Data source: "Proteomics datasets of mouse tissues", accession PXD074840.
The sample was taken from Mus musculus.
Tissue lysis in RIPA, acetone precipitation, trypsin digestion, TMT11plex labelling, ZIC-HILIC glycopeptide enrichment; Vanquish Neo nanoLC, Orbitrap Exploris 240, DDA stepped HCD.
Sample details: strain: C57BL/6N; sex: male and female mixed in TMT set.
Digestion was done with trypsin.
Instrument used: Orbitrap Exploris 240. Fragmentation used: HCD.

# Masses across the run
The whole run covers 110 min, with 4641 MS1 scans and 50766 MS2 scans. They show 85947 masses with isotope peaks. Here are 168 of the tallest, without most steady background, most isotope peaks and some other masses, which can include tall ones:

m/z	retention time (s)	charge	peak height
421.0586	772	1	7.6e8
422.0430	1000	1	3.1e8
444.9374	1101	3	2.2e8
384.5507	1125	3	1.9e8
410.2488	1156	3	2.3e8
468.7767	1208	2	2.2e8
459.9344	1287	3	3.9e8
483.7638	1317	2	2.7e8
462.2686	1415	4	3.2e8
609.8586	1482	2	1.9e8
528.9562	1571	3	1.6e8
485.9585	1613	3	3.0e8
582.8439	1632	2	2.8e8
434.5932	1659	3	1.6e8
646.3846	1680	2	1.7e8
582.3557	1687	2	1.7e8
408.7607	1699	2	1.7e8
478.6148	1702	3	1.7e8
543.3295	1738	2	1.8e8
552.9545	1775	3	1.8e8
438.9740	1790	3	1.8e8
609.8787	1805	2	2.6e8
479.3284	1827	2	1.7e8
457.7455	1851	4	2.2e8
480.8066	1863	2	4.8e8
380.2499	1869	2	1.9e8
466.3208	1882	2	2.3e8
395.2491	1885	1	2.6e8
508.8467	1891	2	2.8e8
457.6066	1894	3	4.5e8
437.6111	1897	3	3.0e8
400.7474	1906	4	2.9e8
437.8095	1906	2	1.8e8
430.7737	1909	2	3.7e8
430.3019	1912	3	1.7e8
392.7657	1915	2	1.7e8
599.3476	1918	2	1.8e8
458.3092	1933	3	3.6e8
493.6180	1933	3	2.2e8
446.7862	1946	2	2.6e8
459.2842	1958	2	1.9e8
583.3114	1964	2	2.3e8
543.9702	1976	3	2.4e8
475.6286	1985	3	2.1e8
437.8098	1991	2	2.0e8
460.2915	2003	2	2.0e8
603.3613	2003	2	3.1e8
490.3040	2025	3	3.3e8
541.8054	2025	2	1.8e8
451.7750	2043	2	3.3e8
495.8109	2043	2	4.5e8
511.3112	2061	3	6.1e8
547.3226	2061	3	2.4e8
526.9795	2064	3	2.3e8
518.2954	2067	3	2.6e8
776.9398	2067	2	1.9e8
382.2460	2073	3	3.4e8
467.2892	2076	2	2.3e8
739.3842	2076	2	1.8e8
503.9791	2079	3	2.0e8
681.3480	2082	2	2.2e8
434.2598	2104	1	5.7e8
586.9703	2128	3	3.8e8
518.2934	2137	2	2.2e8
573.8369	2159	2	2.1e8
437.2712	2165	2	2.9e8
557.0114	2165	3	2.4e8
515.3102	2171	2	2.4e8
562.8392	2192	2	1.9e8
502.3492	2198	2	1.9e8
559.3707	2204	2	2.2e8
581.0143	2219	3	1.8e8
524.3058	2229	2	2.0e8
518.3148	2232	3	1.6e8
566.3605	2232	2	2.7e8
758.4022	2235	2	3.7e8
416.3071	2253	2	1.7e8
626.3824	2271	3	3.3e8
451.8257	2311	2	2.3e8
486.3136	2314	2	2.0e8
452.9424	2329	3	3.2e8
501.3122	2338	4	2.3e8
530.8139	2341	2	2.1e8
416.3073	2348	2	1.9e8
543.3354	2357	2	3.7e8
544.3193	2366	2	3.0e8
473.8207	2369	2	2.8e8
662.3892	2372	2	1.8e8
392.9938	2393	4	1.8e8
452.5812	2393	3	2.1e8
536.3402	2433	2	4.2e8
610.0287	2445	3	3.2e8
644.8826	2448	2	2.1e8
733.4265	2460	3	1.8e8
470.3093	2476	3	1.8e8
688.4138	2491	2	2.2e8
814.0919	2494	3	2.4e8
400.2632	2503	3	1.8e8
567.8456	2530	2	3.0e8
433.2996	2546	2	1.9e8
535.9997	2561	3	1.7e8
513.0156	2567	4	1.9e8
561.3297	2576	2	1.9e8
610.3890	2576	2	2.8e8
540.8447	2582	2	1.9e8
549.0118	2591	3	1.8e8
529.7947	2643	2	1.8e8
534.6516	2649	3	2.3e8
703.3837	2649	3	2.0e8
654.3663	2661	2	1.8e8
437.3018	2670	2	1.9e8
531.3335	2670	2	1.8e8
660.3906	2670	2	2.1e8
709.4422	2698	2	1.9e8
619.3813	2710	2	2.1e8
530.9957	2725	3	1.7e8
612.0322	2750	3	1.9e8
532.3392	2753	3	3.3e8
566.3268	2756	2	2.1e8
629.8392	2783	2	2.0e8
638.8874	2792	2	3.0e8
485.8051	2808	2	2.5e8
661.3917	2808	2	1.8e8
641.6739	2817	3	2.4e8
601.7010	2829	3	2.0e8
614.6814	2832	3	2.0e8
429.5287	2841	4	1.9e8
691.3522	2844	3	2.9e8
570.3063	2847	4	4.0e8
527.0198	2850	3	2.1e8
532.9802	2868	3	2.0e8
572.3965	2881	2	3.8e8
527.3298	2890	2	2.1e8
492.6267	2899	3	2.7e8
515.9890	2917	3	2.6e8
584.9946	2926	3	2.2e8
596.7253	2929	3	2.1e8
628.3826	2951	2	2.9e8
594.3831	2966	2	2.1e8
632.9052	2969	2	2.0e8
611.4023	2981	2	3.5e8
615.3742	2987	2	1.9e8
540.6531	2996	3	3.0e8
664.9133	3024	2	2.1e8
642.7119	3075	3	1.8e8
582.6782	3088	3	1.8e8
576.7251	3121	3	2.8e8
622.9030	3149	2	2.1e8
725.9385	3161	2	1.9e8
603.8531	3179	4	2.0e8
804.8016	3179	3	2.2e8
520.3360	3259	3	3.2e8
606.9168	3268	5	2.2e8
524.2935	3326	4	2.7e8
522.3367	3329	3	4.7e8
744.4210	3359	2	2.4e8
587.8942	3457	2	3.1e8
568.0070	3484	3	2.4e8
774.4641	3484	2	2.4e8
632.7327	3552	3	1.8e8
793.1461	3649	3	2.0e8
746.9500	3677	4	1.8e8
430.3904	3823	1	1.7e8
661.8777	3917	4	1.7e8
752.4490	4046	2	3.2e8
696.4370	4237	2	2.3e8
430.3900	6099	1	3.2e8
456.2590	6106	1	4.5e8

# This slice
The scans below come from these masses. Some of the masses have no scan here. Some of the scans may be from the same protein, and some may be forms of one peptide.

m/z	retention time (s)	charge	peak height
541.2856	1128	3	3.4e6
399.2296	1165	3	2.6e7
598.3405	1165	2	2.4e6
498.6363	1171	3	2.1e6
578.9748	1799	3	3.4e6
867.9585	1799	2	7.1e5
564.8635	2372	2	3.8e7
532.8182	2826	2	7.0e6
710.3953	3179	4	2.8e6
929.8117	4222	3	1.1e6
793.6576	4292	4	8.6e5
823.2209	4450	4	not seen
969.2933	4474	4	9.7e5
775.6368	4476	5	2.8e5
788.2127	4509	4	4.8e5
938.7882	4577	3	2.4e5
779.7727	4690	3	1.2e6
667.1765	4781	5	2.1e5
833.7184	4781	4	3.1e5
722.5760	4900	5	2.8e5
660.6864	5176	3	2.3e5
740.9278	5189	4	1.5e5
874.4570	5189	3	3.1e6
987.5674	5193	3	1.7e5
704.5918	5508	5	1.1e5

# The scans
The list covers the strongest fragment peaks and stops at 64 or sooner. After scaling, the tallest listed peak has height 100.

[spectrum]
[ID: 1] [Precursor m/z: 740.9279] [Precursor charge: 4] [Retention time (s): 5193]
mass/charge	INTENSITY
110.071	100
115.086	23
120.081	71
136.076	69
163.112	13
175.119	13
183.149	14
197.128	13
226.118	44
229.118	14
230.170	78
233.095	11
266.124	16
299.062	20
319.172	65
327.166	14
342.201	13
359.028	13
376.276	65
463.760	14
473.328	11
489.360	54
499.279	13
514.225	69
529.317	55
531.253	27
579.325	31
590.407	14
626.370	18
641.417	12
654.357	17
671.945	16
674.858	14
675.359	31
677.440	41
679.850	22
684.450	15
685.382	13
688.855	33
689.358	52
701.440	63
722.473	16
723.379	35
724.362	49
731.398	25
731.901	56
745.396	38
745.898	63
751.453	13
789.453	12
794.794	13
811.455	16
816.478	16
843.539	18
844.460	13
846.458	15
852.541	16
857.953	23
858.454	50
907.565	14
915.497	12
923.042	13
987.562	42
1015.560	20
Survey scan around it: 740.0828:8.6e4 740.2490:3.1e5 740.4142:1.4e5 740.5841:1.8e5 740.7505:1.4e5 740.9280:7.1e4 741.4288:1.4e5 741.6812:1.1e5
Peak identities: 120.081 -> imm(F); 136.076 -> imm(Y); 230.170 -> tag ion; 376.276 -> y1; 489.360 -> y2; 529.317 -> b3; 590.407 -> y3; 626.370 -> b4; 677.440 -> y4; 701.440 -> K[TMT6plex]ETL internal; 751.453 -> b9++; 811.455 -> y16+++; 852.541 -> b6; 923.042 -> b12++; 987.562 -> y6
Interpretation: [TMT6plex]-ALDPLLYEK[TMT6plex]ETLEYFSTLK[TMT6plex] (confidence 0.99)
Protein: Geranylgeranyl transferase type-2 subunit alpha (Rabggta, Q9JHK4)

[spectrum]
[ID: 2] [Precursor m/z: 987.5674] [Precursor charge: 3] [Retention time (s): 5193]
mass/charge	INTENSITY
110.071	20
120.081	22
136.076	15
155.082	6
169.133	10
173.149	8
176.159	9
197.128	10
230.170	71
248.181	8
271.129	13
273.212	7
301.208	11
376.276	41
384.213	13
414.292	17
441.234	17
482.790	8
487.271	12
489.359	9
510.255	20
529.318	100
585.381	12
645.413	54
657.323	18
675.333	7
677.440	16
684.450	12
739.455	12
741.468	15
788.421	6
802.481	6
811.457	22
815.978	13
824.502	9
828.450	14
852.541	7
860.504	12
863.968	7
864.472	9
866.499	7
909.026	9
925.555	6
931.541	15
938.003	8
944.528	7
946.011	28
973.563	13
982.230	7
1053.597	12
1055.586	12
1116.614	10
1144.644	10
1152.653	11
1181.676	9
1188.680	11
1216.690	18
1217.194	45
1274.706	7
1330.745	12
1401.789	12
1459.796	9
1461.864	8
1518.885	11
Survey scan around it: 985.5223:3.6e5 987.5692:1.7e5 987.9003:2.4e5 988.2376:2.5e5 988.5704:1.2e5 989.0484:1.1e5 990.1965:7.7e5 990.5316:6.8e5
The same neutral mass as scan 1, in a different charge state and at about the same time. Shared peaks include scan 1's b3, b6, y1, y2, y4 and y16+++.
Peak identities: 120.081 -> imm(F); 136.076 -> imm(Y); 230.170 -> tag ion; 273.212 -> a1; 301.208 -> b1; 376.276 -> y1; 414.292 -> b2; 489.359 -> y2; 529.318 -> b3; 677.440 -> y4; 739.455 -> b5; 811.457 -> y16+++; 815.978 -> b10++; 824.502 -> y5; 852.541 -> b6; 866.499 -> b11++; 909.026 -> y11++; 1116.614 -> y7; 1144.644 -> b8; 1216.690 -> y16++; 1217.194 -> y16++ isotope; 1330.745 -> y9; 1459.796 -> y10
Interpretation: [TMT6plex]-ALDPLLYEK[TMT6plex]ETLEYFSTLK[TMT6plex] (confidence 0.99)
Protein: Geranylgeranyl transferase type-2 subunit alpha (Rabggta, Q9JHK4)

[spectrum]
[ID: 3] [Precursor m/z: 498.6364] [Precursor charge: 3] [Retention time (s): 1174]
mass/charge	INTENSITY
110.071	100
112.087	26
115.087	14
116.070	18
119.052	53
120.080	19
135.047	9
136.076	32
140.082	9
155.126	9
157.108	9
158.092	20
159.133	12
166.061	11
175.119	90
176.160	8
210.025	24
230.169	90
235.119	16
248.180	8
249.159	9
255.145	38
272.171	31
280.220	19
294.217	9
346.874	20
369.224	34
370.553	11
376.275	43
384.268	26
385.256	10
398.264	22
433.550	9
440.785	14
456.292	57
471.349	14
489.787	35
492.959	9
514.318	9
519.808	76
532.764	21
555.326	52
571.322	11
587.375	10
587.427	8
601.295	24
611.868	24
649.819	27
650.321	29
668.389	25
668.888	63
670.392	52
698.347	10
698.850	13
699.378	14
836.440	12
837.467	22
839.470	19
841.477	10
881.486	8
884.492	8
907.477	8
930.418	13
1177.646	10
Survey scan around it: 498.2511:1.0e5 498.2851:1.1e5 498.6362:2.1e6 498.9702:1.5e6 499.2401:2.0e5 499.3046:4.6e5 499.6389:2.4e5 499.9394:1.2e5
Peak identities: 110.071 -> imm(H); 112.087 -> imm(R-NH3); 157.108 -> y1-H2O; 158.092 -> y1-NH3; 175.119 -> y1; 230.169 -> tag ion; 255.145 -> y2-NH3; 272.171 -> y2; 294.217 -> b1++; 385.256 -> y3; 398.264 -> b3++; 456.292 -> y4; 492.959 -> p-NH3+++; 519.808 -> b5++; 555.326 -> b6++; 571.322 -> y5; 587.427 -> b1; 611.868 -> b7++; 699.378 -> y6; 836.440 -> y7; 907.477 -> y8
Interpretation: [TMT6plex]-K[TMT6plex]AHQDALPR (confidence 0.99)
Protein: Carnitine O-acetyltransferase (Crat, P47934)

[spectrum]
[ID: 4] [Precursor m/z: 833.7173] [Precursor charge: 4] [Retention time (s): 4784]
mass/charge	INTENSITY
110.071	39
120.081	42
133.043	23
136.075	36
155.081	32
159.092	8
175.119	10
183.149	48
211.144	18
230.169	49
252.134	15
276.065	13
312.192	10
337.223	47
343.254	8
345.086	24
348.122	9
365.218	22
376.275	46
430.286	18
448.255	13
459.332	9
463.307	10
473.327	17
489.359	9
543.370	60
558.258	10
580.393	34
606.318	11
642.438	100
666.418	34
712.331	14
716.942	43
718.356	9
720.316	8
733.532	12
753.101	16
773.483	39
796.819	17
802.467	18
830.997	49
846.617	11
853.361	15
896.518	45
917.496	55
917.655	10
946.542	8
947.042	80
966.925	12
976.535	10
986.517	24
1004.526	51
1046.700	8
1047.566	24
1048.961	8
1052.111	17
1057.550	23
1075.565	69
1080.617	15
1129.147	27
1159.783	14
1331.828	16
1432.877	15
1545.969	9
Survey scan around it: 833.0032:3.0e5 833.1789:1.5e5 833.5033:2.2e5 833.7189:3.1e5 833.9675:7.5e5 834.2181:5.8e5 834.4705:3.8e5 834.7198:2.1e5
Peak identities: 133.043 -> imm(C(cam)); 155.081 -> PG internal; 183.149 -> PI-CO internal; 211.144 -> PI internal; 230.169 -> tag ion; 252.134 -> PGP internal; 276.065 -> C[Carbamidomethyl]D internal; 312.192 -> PIT internal; 343.254 -> b1; 348.122 -> TMD internal; 365.218 -> PGPI internal; 376.275 -> y1; 430.286 -> b2; 459.332 -> y4++; 543.370 -> b3; 558.258 -> PITMD internal; 580.393 -> y6++; 642.438 -> b4; 666.418 -> y8++; 716.942 -> y9++; 733.532 -> y2; 753.101 -> y17+++; 773.483 -> y10++; 802.467 -> b5; 830.997 -> y11++; 846.617 -> y3; 896.518 -> y12++; 917.496 -> b6; 917.655 -> y4; 947.042 -> y13++; 976.535 -> a7; 986.517 -> b7-H2O; 1004.526 -> b7; 1046.700 -> y5; 1047.566 -> a8; 1052.111 -> y15++; 1057.550 -> b8-H2O; 1075.565 -> b8; 1080.617 -> y16++; 1129.147 -> y17++; 1159.783 -> y6; 1331.828 -> y8; 1432.877 -> y9; 1545.969 -> y10
Interpretation: [TMT6plex]-LSLVC[Carbamidomethyl]DSAPGPITMDLTGDLEALK[TMT6plex]K[TMT6plex] (confidence 0.99)
Protein: Rho GDP-dissociation inhibitor 2 (Arhgdib, Q61599)

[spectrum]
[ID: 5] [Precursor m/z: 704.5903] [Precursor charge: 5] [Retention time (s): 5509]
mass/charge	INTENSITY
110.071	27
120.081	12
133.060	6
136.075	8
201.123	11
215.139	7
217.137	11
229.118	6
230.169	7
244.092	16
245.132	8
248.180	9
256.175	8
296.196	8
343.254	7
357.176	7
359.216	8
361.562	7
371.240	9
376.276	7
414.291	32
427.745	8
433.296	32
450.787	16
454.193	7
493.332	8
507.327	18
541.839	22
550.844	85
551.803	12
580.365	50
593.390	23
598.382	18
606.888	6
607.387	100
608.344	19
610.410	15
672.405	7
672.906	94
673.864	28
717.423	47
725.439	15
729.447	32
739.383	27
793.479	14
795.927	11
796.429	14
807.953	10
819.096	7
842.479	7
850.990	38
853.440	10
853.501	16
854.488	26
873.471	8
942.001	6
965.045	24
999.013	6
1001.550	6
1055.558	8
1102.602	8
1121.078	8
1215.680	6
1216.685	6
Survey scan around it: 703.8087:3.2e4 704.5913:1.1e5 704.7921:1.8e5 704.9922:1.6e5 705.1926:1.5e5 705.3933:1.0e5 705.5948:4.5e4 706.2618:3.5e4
Peak identities: 110.071 -> imm(H); 120.081 -> imm(F); 201.123 -> LS internal; 215.139 -> LT internal; 217.137 -> IM-CO internal; 229.118 -> DL internal; 230.169 -> tag ion; 244.092 -> QD internal; 245.132 -> IM internal; 357.176 -> IQD internal; 359.216 -> y4++; 376.276 -> y1; 427.745 -> y5++; 433.296 -> y2; 450.787 -> b4++; 507.327 -> b5++; 541.839 -> b6-H2O++; 550.844 -> b6++; 551.803 -> y7++; 580.365 -> y3; 598.382 -> b7-H2O++; 607.387 -> b7++; 608.344 -> y8++; 672.906 -> b8++; 673.864 -> y9++; 717.423 -> y4; 729.447 -> b9++; 739.383 -> y10++; 793.479 -> b10++; 795.927 -> y11++; 796.429 -> y11++ isotope; 842.479 -> b11-NH3++; 850.990 -> b11++; 853.440 -> y12++; 854.488 -> y5; 965.045 -> b13++; 1001.550 -> y6; 1102.602 -> y7; 1215.680 -> y8; 1216.685 -> y8 isotope
Interpretation: [TMT6plex]-AK[TMT6plex]QNLSIMIQDLDIMMLTFHHFGK[TMT6plex] (confidence 0.99)
Protein: Carnitine O-acetyltransferase (Crat, P47934)

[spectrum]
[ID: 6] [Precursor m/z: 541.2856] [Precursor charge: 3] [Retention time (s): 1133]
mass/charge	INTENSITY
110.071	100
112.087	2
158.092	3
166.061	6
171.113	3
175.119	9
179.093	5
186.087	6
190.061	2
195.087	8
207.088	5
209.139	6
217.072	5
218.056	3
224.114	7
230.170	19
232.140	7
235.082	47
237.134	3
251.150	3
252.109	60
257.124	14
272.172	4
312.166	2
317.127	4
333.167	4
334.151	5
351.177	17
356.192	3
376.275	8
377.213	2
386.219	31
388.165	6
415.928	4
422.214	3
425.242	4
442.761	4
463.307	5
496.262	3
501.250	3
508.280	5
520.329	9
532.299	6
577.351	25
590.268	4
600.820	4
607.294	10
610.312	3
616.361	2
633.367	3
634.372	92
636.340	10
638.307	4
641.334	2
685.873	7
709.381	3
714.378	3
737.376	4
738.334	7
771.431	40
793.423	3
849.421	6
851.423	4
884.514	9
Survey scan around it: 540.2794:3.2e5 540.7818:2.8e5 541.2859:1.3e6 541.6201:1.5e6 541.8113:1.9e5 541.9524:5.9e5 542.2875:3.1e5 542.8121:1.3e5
Peak identities: 110.071 -> imm(H); 158.092 -> GQ-CO internal; 171.113 -> VA internal; 186.087 -> GQ internal; 195.087 -> HG internal; 209.139 -> HV-CO internal; 224.114 -> a2; 230.170 -> tag ion; 235.082 -> b2-NH3; 237.134 -> HV internal; 251.150 -> LH internal; 252.109 -> b2; 257.124 -> AGQ internal; 317.127 -> GQM internal; 333.167 -> b3-H2O; 334.151 -> b3-NH3; 351.177 -> b3; 356.192 -> VAGQ internal; 376.275 -> y1; 377.213 -> y6-H2O++; 386.219 -> y6++; 388.165 -> AGQM internal; 422.214 -> b4; 442.761 -> y7++; 463.307 -> y2; 508.280 -> y8++; 520.329 -> y3; 577.351 -> y4; 590.268 -> b6-NH3; 600.820 -> y10++; 607.294 -> b6; 616.361 -> y5-H2O; 634.372 -> y5; 636.340 -> y11++; 685.873 -> y12++; 738.334 -> b7; 771.431 -> y6; 851.423 -> b8; 884.514 -> y7
Interpretation: NHVAGQMLHGGGSK[TMT6plex] (confidence 0.99)
Protein: Carnitine O-acetyltransferase (Crat, P47934)

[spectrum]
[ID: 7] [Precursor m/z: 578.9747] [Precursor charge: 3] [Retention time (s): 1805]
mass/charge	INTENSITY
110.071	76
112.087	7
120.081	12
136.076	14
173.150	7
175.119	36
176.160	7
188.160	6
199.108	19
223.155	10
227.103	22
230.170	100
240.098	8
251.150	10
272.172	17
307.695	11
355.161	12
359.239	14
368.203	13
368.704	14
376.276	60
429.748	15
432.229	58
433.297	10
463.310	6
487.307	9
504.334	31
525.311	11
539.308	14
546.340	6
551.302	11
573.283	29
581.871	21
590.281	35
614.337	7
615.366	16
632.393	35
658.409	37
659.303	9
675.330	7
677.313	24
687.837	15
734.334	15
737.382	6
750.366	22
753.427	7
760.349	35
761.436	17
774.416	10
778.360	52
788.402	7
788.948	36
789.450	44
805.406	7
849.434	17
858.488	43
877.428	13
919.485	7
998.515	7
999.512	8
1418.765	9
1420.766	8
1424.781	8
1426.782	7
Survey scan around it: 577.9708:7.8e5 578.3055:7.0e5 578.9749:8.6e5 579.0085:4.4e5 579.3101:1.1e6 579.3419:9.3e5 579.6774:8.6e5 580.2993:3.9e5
Peak identities: 230.170 -> tag ion; 355.161 -> PEQ internal; 376.276 -> y1; 429.748 -> y5++; 487.307 -> y2-NH3; 504.334 -> y2; 590.281 -> b4; 615.366 -> y3-NH3; 632.393 -> y3; 659.303 -> b5-H2O; 677.313 -> b5; 750.366 -> a6; 760.349 -> b6-H2O; 761.436 -> y4; 778.360 -> b6; 849.434 -> a7; 858.488 -> y5; 877.428 -> b7
Interpretation: [TMT6plex]-GMGDSTVPEQQK[TMT6plex] (confidence 0.99)
Protein: Carnitine O-acetyltransferase (Crat, P47934)

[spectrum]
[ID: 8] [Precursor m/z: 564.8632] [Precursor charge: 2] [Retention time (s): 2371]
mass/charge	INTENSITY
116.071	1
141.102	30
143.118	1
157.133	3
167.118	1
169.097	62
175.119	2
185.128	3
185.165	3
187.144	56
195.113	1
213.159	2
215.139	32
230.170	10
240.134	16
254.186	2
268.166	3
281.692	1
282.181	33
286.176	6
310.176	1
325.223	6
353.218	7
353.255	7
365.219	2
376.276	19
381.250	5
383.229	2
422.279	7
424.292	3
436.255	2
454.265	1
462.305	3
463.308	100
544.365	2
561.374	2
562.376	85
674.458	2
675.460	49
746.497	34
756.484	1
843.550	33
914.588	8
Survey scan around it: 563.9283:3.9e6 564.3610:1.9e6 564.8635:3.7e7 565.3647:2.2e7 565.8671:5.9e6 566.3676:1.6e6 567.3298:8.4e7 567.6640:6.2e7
Peak identities: -
Interpretation: no confident match

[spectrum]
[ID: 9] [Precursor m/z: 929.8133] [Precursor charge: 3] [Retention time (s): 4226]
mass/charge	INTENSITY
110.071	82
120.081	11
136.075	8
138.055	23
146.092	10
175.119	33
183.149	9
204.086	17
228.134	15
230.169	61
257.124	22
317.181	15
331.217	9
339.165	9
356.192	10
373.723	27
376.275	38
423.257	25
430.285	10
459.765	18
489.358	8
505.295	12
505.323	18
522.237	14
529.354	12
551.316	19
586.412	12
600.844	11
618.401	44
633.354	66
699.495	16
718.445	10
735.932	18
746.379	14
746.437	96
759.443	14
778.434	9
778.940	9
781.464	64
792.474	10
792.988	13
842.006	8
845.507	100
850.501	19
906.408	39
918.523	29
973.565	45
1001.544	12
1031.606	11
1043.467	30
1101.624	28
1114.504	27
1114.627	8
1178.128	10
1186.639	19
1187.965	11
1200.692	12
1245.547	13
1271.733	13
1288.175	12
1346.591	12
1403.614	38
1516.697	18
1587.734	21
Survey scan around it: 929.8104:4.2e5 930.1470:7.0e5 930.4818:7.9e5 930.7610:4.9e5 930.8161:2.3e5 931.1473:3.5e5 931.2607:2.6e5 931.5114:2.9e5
Peak identities: 110.071 -> imm(H); 120.081 -> imm(F); 175.119 -> y1; 228.134 -> VQ internal; 230.169 -> tag ion; 257.124 -> QQ internal; 356.192 -> VQQ internal; 505.295 -> b2; 522.237 -> y8++; 633.354 -> b3; 718.445 -> a4; 746.379 -> y6; 746.437 -> b4; 845.507 -> b5; 906.408 -> y7; 973.565 -> b6; 1043.467 -> y8; 1101.624 -> b7; 1114.504 -> y9; 1200.692 -> b8; 1245.547 -> y10; 1271.733 -> b9; 1346.591 -> y11; 1403.614 -> y12; 1516.697 -> y13; 1587.734 -> y14
Interpretation: [TMT6plex]-FQQLVQQVALGTMAHC[Carbamidomethyl]QNLTDR (confidence 0.99)
Protein: Elongation factor Ts, mitochondrial (Tsfm, Q9CZR8)

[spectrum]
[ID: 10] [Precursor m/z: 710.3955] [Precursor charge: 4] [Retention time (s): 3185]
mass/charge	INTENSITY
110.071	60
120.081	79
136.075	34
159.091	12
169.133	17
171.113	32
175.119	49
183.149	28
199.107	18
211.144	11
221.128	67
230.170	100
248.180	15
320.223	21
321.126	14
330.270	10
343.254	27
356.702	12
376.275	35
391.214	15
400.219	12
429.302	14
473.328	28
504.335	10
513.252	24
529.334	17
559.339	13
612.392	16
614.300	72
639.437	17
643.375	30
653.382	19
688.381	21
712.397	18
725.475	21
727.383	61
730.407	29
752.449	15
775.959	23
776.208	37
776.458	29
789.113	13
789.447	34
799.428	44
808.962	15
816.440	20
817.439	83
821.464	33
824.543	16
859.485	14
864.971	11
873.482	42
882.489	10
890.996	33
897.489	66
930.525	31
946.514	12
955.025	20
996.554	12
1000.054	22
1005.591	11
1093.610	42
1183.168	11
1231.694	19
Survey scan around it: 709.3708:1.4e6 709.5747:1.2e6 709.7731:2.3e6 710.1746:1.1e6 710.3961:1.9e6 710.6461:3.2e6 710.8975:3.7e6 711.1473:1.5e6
Peak identities: 110.071 -> imm(H); 159.091 -> imm(W); 171.113 -> GI internal; 175.119 -> y1; 230.170 -> tag ion; 343.254 -> b1; 513.252 -> y4; 529.334 -> b2; 559.339 -> SNK[TMT6plex] internal; 614.300 -> y5; 643.375 -> b3; 688.381 -> SNK[TMT6plex]E internal; 712.397 -> b4-H2O; 727.383 -> y6; 730.407 -> b4; 789.447 -> a5; 799.428 -> b5-H2O; 808.962 -> b10++; 817.439 -> b5; 864.971 -> b11-NH3++; 873.482 -> b11++; 882.489 -> y14-NH3++; 890.996 -> y14++; 897.489 -> y8; 930.525 -> b6; 946.514 -> y15-NH3++; 955.025 -> y15++; 996.554 -> y9; 1000.054 -> b14++; 1093.610 -> y10
Interpretation: [TMT6plex]-IWNSSLQSNK[TMT6plex]EPVGILTSNHR (confidence 0.99)
Protein: Carnitine O-acetyltransferase (Crat, P47934)

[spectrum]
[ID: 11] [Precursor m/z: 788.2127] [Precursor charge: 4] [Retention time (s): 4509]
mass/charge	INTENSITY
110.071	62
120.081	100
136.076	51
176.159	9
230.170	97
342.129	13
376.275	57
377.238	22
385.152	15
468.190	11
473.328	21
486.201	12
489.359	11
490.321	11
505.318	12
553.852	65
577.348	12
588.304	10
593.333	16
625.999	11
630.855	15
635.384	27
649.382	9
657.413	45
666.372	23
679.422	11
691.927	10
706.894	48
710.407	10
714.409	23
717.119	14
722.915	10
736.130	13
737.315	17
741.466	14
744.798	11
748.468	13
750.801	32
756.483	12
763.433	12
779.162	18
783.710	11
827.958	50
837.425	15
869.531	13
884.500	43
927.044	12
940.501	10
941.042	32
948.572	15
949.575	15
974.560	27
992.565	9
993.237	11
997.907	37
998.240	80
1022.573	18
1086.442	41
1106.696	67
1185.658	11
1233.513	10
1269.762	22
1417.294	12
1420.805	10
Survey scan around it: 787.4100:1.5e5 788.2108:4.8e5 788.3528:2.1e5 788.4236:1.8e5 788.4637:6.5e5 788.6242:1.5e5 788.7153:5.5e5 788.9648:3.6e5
Peak identities: 120.081 -> imm(F); 136.076 -> imm(Y); 230.170 -> tag ion; 376.275 -> y1; 377.238 -> b1; 490.321 -> b2; 505.318 -> y2; 553.852 -> y5++; 635.384 -> y6++; 649.382 -> b7++; 691.927 -> y7++; 706.894 -> b8++; 710.407 -> b4; 748.468 -> y8++; 763.433 -> b9++; 783.710 -> p-H2O++++; 827.958 -> b10++; 869.531 -> y10++; 884.500 -> b11++; 927.044 -> y11++; 940.501 -> b6; 941.042 -> b12++; 1022.573 -> b13++; 1106.696 -> y5; 1269.762 -> y6
Interpretation: [TMT6plex]-FLGYTEK[TMT6plex]DLELLYPFK[TMT6plex]EK[TMT6plex] (confidence 0.99)
Protein: Epoxide hydrolase 1 (Ephx1, Q9D379)

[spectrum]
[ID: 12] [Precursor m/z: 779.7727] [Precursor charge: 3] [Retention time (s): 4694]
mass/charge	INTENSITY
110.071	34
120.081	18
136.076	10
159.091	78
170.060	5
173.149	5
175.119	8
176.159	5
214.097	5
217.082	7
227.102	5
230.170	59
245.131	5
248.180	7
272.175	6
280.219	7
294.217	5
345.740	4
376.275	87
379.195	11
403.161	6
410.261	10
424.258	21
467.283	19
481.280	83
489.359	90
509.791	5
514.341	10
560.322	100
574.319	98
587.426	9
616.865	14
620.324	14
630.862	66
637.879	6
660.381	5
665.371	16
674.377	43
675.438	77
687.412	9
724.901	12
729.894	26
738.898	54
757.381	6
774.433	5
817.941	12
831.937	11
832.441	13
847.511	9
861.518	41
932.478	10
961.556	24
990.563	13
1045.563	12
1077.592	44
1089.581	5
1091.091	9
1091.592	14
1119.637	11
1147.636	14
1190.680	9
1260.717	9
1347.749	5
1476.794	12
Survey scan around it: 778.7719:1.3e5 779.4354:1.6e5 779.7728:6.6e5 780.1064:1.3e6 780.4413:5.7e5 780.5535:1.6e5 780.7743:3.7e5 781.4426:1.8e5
Peak identities: 159.091 -> imm(W); 217.082 -> SE internal; 230.170 -> tag ion; 294.217 -> b1++; 376.275 -> y1; 403.161 -> SEW internal; 424.258 -> b3++; 481.280 -> b4++; 489.359 -> y2; 574.319 -> b5++; 587.426 -> b1; 630.862 -> b6++; 665.371 -> b7-H2O++; 674.377 -> b7++; 675.438 -> y3; 729.894 -> b8-H2O++; 738.898 -> b8++; 831.937 -> b9++; 832.441 -> b9++ isotope; 847.511 -> b3; 861.518 -> y4; 961.556 -> b4; 990.563 -> y5; 1077.592 -> y6; 1119.637 -> a5; 1147.636 -> b5; 1190.680 -> y7; 1260.717 -> b6; 1347.749 -> b7; 1476.794 -> b8
Interpretation: [TMT6plex]-K[TMT6plex]MENWLSEWWLK[TMT6plex] (confidence 0.99)
Protein: Carnitine O-acetyltransferase (Crat, P47934)

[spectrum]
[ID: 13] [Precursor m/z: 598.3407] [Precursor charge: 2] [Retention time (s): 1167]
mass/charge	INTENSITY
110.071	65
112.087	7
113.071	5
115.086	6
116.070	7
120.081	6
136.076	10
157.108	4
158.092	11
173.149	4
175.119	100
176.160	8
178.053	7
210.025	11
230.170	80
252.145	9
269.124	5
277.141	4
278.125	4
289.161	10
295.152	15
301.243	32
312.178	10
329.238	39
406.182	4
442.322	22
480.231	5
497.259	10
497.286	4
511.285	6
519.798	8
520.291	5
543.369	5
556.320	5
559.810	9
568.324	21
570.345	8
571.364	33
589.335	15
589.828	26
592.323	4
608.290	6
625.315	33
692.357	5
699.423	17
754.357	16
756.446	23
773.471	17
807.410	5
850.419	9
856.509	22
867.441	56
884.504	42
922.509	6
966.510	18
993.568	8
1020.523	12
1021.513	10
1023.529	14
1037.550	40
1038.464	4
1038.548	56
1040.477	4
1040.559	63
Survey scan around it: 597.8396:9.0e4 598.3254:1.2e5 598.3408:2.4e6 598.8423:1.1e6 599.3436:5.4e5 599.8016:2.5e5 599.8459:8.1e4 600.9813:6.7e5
Peak identities: 110.071 -> imm(H); 112.087 -> imm(R-NH3); 157.108 -> y1-H2O; 158.092 -> y1-NH3; 175.119 -> y1; 230.170 -> tag ion; 295.152 -> y2-NH3; 301.243 -> a1; 312.178 -> y2; 329.238 -> b1; 442.322 -> b2; 480.231 -> y4-NH3; 497.259 -> y4; 511.285 -> b7++; 543.369 -> a3; 571.364 -> b3; 589.335 -> p-H2O++; 589.828 -> p-NH3++; 608.290 -> y5-NH3; 625.315 -> y5; 699.423 -> b4; 754.357 -> y6; 756.446 -> b5; 850.419 -> y7-NH3; 856.509 -> a6; 867.441 -> y7; 884.504 -> b6
Interpretation: [TMT6plex]-VLEQGQHR (confidence 0.99)
Protein: 3-hydroxyanthranilate 3,4-dioxygenase (Haao, Q78JT3)

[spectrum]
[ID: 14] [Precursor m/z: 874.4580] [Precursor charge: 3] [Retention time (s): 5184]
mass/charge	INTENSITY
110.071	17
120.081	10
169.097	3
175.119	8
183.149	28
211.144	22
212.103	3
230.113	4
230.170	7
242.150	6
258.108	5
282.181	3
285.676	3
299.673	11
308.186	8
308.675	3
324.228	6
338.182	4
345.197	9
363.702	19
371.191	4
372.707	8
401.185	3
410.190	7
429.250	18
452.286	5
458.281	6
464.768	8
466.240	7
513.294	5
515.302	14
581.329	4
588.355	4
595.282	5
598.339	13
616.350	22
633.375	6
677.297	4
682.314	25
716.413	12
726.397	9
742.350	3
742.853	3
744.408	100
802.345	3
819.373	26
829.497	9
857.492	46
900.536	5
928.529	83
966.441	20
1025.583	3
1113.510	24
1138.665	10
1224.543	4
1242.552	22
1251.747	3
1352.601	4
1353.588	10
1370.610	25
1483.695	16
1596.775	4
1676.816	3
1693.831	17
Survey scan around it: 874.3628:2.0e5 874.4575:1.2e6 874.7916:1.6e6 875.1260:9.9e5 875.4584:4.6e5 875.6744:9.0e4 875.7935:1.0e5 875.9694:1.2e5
Peak identities: 110.071 -> imm(H); 120.081 -> imm(F); 169.097 -> AP internal; 175.119 -> y1; 183.149 -> PI-CO internal; 211.144 -> PI internal; 212.103 -> TQ-H2O internal; 230.113 -> TQ internal; 230.170 -> tag ion; 242.150 -> QL internal; 258.108 -> QE internal; 282.181 -> LAP internal; 324.228 -> PII internal; 338.182 -> y2; 345.197 -> b1; 371.191 -> IQE internal; 401.185 -> y6-H2O++; 410.190 -> y6++; 452.286 -> PIIQ internal; 458.281 -> b2; 466.240 -> y3; 515.302 -> b3; 581.329 -> PIIQE internal; 588.355 -> a4; 595.282 -> y4; 598.339 -> b4-H2O; 616.350 -> b4; 677.297 -> y10-NH3++; 682.314 -> y5; 716.413 -> a5; 726.397 -> b5-H2O; 742.350 -> y11++; 742.853 -> y11++ isotope; 744.408 -> b5; 802.345 -> y6-NH3; 819.373 -> y6; 829.497 -> a6; 857.492 -> b6; 900.536 -> a7; 928.529 -> b7; 966.441 -> y7; 1025.583 -> b8; 1113.510 -> y8; 1138.665 -> b9; 1224.543 -> y9-H2O; 1242.552 -> y9; 1251.747 -> b10; 1352.601 -> y10-H2O; 1353.588 -> y10-NH3; 1370.610 -> y10; 1483.695 -> y11; 1596.775 -> y12; 1676.816 -> y13-NH3; 1693.831 -> y13
Interpretation: [TMT6plex]-DLGTQLAPIIQEFFHSEQYR (confidence 0.99)
Protein: 3-hydroxyanthranilate 3,4-dioxygenase (Haao, Q78JT3)

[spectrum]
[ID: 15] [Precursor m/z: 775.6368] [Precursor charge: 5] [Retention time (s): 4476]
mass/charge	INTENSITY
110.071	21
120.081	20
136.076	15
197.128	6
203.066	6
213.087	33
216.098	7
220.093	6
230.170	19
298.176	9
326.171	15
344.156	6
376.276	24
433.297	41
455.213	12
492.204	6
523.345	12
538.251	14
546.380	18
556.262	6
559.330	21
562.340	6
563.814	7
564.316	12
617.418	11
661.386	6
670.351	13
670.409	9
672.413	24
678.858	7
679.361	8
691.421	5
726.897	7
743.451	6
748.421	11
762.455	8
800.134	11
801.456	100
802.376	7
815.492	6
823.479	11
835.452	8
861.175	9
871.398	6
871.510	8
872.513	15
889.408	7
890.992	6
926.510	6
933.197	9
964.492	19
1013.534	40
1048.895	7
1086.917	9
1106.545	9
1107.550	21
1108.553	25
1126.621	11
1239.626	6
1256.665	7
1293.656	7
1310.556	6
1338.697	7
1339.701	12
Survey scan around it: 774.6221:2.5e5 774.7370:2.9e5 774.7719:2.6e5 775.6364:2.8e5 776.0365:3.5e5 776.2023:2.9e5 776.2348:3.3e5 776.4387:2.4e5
Peak identities: 120.081 -> imm(F); 230.170 -> tag ion; 376.276 -> y1; 433.297 -> y2; 546.380 -> y3; 617.418 -> y4; 661.386 -> b4; 748.421 -> b5; 823.479 -> y20+++; 835.452 -> b6; 861.175 -> y21+++; 933.197 -> y23+++; 964.492 -> b7; 1048.895 -> b26+++; 1293.656 -> b10
Interpretation: [TMT6plex]-GFLNSSELSELAAGPDREGSLK[TMT6plex]DQLALAIGK[TMT6plex] (confidence 0.90)
Protein: Elongation factor Ts, mitochondrial (Tsfm, Q9CZR8)

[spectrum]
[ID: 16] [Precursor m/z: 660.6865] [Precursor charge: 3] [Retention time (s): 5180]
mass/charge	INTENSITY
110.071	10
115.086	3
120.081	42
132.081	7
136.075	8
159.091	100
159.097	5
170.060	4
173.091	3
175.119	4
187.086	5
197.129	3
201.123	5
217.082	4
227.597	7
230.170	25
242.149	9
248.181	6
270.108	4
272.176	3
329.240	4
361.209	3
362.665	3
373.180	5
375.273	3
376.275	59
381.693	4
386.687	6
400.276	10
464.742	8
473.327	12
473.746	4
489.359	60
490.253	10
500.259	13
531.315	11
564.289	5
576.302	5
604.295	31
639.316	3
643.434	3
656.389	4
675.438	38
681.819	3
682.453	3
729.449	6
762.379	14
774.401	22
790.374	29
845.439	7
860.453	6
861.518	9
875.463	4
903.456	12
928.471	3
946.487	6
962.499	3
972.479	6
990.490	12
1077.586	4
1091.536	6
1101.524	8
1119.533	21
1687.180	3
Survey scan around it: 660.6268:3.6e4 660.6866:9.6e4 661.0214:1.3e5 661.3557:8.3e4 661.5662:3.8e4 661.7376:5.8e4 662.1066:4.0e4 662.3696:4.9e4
Against scan 12, this peptide measures about 357.26 Da lighter. The peaks in common include scan 12's y1, y2, y3, y4 and y6. Shifted by that mass: that scan's b3 to 490.253 (b2 here), b4 to 604.295 (b3 here), b5 to 790.374 (b4 here), b6 to 903.456 (b5 here), b7 to 990.490 (b6 here).
Peak identities: 159.091 -> imm(W); 201.123 -> LS internal; 217.082 -> SE internal; 230.170 -> tag ion; 361.209 -> b1; 376.275 -> y1; 489.359 -> y2; 490.253 -> b2; 576.302 -> a3; 604.295 -> b3; 675.438 -> y3; 762.379 -> a4; 790.374 -> b4; 861.518 -> y4; 875.463 -> a5; 903.456 -> b5; 962.499 -> a6; 972.479 -> b6-H2O; 990.490 -> b6; 1077.586 -> y6; 1091.536 -> a7; 1101.524 -> b7-H2O; 1119.533 -> b7
Interpretation: [TMT6plex]-MENWLSEWWLK[TMT6plex] (confidence 0.99)
Protein: Carnitine O-acetyltransferase (Crat, P47934)

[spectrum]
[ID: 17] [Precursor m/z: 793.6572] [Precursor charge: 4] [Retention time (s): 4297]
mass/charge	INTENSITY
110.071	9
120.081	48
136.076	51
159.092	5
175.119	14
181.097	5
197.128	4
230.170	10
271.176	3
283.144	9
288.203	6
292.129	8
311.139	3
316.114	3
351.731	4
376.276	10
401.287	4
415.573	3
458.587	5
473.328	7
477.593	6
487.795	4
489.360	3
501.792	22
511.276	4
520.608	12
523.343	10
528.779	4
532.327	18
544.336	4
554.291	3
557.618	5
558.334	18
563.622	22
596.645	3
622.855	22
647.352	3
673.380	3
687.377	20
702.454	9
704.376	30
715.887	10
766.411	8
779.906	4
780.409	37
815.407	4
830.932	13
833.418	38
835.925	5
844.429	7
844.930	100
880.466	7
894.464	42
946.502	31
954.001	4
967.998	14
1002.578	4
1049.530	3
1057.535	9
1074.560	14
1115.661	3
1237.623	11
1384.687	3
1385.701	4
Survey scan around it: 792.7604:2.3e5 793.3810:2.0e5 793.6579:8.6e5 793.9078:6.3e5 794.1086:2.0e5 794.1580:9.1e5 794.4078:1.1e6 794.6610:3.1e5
Peak identities: 110.071 -> imm(H); 120.081 -> imm(F); 136.076 -> imm(Y); 175.119 -> y1; 230.170 -> tag ion; 271.176 -> y2-NH3; 283.144 -> FY-CO internal; 288.203 -> y2; 292.129 -> YQ internal; 311.139 -> FY internal; 316.114 -> EEG internal; 351.731 -> b2++; 401.287 -> y3; 415.573 -> b6+++; 458.587 -> b7+++; 477.593 -> b8+++; 501.792 -> b4++; 520.608 -> b9+++; 528.779 -> y9-H2O++; 532.327 -> y4; 558.334 -> b5++; 563.622 -> b10+++; 596.645 -> b11+++; 622.855 -> b6++; 647.352 -> y5; 687.377 -> b7++; 702.454 -> b2; 704.376 -> y6; 715.887 -> b8++; 780.409 -> b9++; 815.407 -> y7-H2O; 833.418 -> y7; 835.925 -> b10-H2O++; 844.930 -> b10++; 894.464 -> b11++; 946.502 -> y8; 967.998 -> b12++; 1002.578 -> b4; 1049.530 -> b13++; 1057.535 -> y9-NH3; 1074.560 -> y9; 1115.661 -> b5; 1237.623 -> y10; 1384.687 -> y11; 1385.701 -> y11 isotope
Interpretation: [TMT6plex]-K[TMT6plex]DYHIEEGEEVFYQLEGDMILR (confidence 0.99)
Protein: 3-hydroxyanthranilate 3,4-dioxygenase (Haao, Q78JT3)

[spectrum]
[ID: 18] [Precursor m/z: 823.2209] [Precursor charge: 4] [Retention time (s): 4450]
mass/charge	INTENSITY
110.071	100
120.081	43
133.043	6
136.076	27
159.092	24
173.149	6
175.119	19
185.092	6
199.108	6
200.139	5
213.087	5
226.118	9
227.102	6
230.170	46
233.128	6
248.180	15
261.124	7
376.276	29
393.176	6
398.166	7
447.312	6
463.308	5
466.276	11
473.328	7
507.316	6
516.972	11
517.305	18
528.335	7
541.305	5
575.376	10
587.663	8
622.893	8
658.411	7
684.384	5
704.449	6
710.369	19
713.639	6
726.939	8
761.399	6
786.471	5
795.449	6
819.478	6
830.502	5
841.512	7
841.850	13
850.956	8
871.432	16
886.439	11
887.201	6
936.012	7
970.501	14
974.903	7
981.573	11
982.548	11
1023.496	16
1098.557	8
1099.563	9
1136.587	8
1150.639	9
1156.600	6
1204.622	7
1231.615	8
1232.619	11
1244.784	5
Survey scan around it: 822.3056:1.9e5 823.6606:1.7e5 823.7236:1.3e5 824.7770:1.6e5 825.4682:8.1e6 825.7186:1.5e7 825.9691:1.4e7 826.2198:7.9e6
Peak identities: 110.071 -> imm(H); 120.081 -> imm(F); 136.076 -> imm(Y); 159.092 -> imm(W); 230.170 -> tag ion; 376.276 -> y1; 575.376 -> b3; 622.893 -> y6++; 658.411 -> y7++; 726.939 -> y8++; 830.502 -> b6; 1136.587 -> b19++; 1244.784 -> y6
Interpretation: [TMT6plex]-VFVPTGYSAFPSEILHAPEK[TMT6plex]WVK[TMT6plex] (confidence 0.90)
Protein: Epoxide hydrolase 1 (Ephx1, Q9D379)

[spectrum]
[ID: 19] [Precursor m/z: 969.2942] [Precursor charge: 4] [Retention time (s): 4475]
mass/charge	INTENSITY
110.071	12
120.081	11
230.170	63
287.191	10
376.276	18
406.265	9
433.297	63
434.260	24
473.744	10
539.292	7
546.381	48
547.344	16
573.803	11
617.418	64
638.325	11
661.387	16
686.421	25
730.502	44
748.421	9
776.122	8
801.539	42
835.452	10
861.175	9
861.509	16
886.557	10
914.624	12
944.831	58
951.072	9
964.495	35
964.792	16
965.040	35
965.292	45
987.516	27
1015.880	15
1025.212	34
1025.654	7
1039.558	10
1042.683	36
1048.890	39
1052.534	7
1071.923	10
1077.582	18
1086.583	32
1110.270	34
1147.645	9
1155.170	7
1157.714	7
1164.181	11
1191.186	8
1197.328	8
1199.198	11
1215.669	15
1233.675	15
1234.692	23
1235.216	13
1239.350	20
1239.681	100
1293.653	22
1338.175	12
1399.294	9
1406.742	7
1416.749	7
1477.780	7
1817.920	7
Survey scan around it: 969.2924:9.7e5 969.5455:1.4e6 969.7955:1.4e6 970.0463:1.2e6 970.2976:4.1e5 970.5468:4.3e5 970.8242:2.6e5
The same neutral mass as scan 15, in a different charge state and at about the same time. The peaks in common include scan 15's b7, b10, b26+++, y1, y2, y3, y4 and y21+++.
Peak identities: 120.081 -> imm(F); 230.170 -> tag ion; 287.191 -> b1; 376.276 -> y1; 406.265 -> a2; 433.297 -> y2; 434.260 -> b2; 546.381 -> y3; 547.344 -> b3; 617.418 -> y4; 661.387 -> b4; 686.421 -> y15+++; 730.502 -> y5; 748.421 -> b5; 776.122 -> y18+++; 801.539 -> y6; 835.452 -> b6; 861.175 -> y21+++; 861.509 -> y21+++ isotope; 886.557 -> y13++; 914.624 -> y7; 944.831 -> b23+++; 951.072 -> y14++; 964.495 -> b7; 964.792 -> p-H2O++++; 965.040 -> p-NH3++++; 965.292 -> p-NH3++++ isotope; 987.516 -> b17++; 1025.212 -> b25+++; 1025.654 -> y8-NH3; 1042.683 -> y8; 1048.890 -> b26+++; 1071.923 -> y27+++; 1077.582 -> b8; 1086.583 -> b27+++; 1110.270 -> b28+++; 1147.645 -> y29+++; 1155.170 -> y18-NH3++; 1157.714 -> y9; 1199.198 -> y19++; 1293.653 -> b10; 1399.294 -> y23++; 1406.742 -> b11; 1416.749 -> b23++; 1477.780 -> b12; 1817.920 -> b16
Interpretation: [TMT6plex]-GFLNSSELSELAAGPDREGSLK[TMT6plex]DQLALAIGK[TMT6plex] (confidence 0.99)
Protein: Elongation factor Ts, mitochondrial (Tsfm, Q9CZR8)

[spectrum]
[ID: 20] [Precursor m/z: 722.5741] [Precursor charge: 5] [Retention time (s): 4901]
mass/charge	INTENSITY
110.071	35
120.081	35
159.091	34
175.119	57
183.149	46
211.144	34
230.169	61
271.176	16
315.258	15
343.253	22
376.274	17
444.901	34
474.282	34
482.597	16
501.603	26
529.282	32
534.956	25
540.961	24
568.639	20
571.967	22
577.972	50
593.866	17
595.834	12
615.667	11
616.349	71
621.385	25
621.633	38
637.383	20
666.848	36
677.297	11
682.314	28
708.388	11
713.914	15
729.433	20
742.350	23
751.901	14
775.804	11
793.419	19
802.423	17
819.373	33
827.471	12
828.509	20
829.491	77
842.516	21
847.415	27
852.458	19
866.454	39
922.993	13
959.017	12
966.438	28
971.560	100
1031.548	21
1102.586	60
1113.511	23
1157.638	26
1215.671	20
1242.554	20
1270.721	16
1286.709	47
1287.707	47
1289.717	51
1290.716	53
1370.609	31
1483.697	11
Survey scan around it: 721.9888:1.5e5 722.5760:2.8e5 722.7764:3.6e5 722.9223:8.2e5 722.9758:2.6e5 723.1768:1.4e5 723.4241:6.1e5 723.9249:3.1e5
Relative to scan 14, the neutral mass is about 987.48 Da heavier. The peaks in common include that scan's y5, y6, y7, y8, y9, y10, y11 and y11++.
Peak identities: 110.071 -> imm(H); 120.081 -> imm(F); 159.091 -> imm(W); 175.119 -> y1; 230.169 -> tag ion; 444.901 -> b6+++; 482.597 -> b7+++; 501.603 -> b8+++; 577.972 -> b10+++; 615.667 -> b11+++; 666.848 -> b6++; 677.297 -> y10-NH3++; 682.314 -> y5; 742.350 -> y11++; 751.901 -> b8++; 793.419 -> b9-H2O++; 802.423 -> b9++; 819.373 -> y6; 847.415 -> y13++; 866.454 -> b10++; 922.993 -> b11++; 966.438 -> y7; 1113.511 -> y8; 1242.554 -> y9; 1370.609 -> y10; 1483.697 -> y11
Interpretation: [TMT6plex]-WFHC[Carbamidomethyl]K[TMT6plex]DLGTQLAPIIQEFFHSEQYR (confidence 0.99)
Protein: 3-hydroxyanthranilate 3,4-dioxygenase (Haao, Q78JT3)
Probably co-isolated: [TMT6plex]-LASDLLEWIR, 2+, precursor 722.92. Ions: 474.282 -> y3; 616.349 -> b4; 729.433 -> b5; 829.491 -> y6; 842.516 -> b6; 971.560 -> b7; 1031.548 -> y8; 1102.586 -> y9; 1157.638 -> b8; 1270.721 -> b9

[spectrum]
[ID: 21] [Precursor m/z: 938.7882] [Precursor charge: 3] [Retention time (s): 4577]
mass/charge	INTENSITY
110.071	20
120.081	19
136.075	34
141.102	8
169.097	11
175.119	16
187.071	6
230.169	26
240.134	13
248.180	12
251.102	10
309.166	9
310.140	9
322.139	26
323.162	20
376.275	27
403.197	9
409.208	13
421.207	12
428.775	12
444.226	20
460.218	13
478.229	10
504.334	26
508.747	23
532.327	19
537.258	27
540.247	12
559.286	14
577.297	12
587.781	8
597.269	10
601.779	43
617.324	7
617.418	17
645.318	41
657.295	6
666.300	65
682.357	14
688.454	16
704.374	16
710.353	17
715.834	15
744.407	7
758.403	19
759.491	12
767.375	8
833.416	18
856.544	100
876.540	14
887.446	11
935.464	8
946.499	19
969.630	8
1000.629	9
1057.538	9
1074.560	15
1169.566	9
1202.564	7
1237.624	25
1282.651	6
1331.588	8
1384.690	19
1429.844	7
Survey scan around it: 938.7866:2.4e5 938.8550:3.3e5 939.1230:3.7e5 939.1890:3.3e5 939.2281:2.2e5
Against scan 17, the neutral mass is about 357.26 Da lighter. Shared peaks include that scan's y1, y4, y6, y7, y8, y9, y10 and y11. Shifted by that mass, divided by the ion's charge: scan 17's b4 to 645.318 (b3 here), b4++ to 323.162 (b3++ here), b5 to 758.403 (b4 here), b6++ to 444.226 (b5++ here), b7++ to 508.747 (b6++ here).
Peak identities: 110.071 -> imm(H); 120.081 -> imm(F); 136.075 -> imm(Y); 175.119 -> y1; 187.071 -> EG internal; 230.169 -> tag ion; 323.162 -> b3++; 444.226 -> b5++; 508.747 -> b6++; 532.327 -> y4; 537.258 -> b7++; 601.779 -> b8++; 617.324 -> a3; 645.318 -> b3; 657.295 -> b9-H2O++; 666.300 -> b9++; 704.374 -> y6; 715.834 -> b10++; 758.403 -> b4; 833.416 -> y7; 887.446 -> b5; 946.499 -> y8; 1057.538 -> y9-NH3; 1074.560 -> y9; 1237.624 -> y10; 1331.588 -> b9; 1384.690 -> y11
Interpretation: [TMT6plex]-DYHIEEGEEVFYQLEGDMILR (confidence 0.99)
Protein: 3-hydroxyanthranilate 3,4-dioxygenase (Haao, Q78JT3)

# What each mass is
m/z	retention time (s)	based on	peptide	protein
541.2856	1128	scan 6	NHVAGQMLHGGGSK[TMT6plex]	Crat
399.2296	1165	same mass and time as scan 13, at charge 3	[TMT6plex]-VLEQGQHR	Haao
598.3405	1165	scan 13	[TMT6plex]-VLEQGQHR	Haao
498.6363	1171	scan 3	[TMT6plex]-K[TMT6plex]AHQDALPR	Crat
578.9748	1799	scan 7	[TMT6plex]-GMGDSTVPEQQK[TMT6plex]	Crat
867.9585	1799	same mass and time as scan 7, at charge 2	[TMT6plex]-GMGDSTVPEQQK[TMT6plex]	Crat
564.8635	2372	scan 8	no label	-
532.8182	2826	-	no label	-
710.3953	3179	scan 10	[TMT6plex]-IWNSSLQSNK[TMT6plex]EPVGILTSNHR	Crat
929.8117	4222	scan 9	[TMT6plex]-FQQLVQQVALGTMAHC[Carbamidomethyl]QNLTDR	Tsfm
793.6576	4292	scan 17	[TMT6plex]-K[TMT6plex]DYHIEEGEEVFYQLEGDMILR	Haao
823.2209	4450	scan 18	[TMT6plex]-VFVPTGYSAFPSEILHAPEK[TMT6plex]WVK[TMT6plex]	Ephx1
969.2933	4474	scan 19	[TMT6plex]-GFLNSSELSELAAGPDREGSLK[TMT6plex]DQLALAIGK[TMT6plex]	Tsfm
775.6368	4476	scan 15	[TMT6plex]-GFLNSSELSELAAGPDREGSLK[TMT6plex]DQLALAIGK[TMT6plex]	Tsfm
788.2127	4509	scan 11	[TMT6plex]-FLGYTEK[TMT6plex]DLELLYPFK[TMT6plex]EK[TMT6plex]	Ephx1
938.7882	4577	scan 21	[TMT6plex]-DYHIEEGEEVFYQLEGDMILR	Haao
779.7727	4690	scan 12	[TMT6plex]-K[TMT6plex]MENWLSEWWLK[TMT6plex]	Crat
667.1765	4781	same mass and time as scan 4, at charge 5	[TMT6plex]-LSLVC[Carbamidomethyl]DSAPGPITMDLTGDLEALK[TMT6plex]K[TMT6plex]	Arhgdib
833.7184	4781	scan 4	[TMT6plex]-LSLVC[Carbamidomethyl]DSAPGPITMDLTGDLEALK[TMT6plex]K[TMT6plex]	Arhgdib
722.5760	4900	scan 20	[TMT6plex]-WFHC[Carbamidomethyl]K[TMT6plex]DLGTQLAPIIQEFFHSEQYR	Haao
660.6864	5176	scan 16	[TMT6plex]-MENWLSEWWLK[TMT6plex]	Crat
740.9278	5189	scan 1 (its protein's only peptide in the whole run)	[TMT6plex]-ALDPLLYEK[TMT6plex]ETLEYFSTLK[TMT6plex]	Rabggta (rests on one peptide)
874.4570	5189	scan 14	[TMT6plex]-DLGTQLAPIIQEFFHSEQYR	Haao
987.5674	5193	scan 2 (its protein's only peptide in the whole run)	[TMT6plex]-ALDPLLYEK[TMT6plex]ETLEYFSTLK[TMT6plex]	Rabggta (rests on one peptide)
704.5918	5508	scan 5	[TMT6plex]-AK[TMT6plex]QNLSIMIQDLDIMMLTFHHFGK[TMT6plex]	Crat

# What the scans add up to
- Scans 3, 5, 6, 7, 10, 12 and 16: 7 peptides of Carnitine O-acetyltransferase (Crat, P47934). These scans cover residues 29-37, 93-104, 236-256, 302-315, 396-419 and 481-492 of its 626 residues.
- Scans 9, 15 and 19: 2 peptides of Elongation factor Ts, mitochondrial (Tsfm, Q9CZR8). These scans cover residues 133-154 and 161-191 of its 324 residues.
- Scans 11 and 18: 2 peptides of Epoxide hydrolase 1 (Ephx1, Q9D379). These scans cover residues 271-288 and 392-414 of its 455 residues.
- Scans 13, 14, 17, 20 and 21: 5 peptides of 3-hydroxyanthranilate 3,4-dioxygenase (Haao, Q78JT3). These scans cover residues 44-73 and 131-155 of its 286 residues.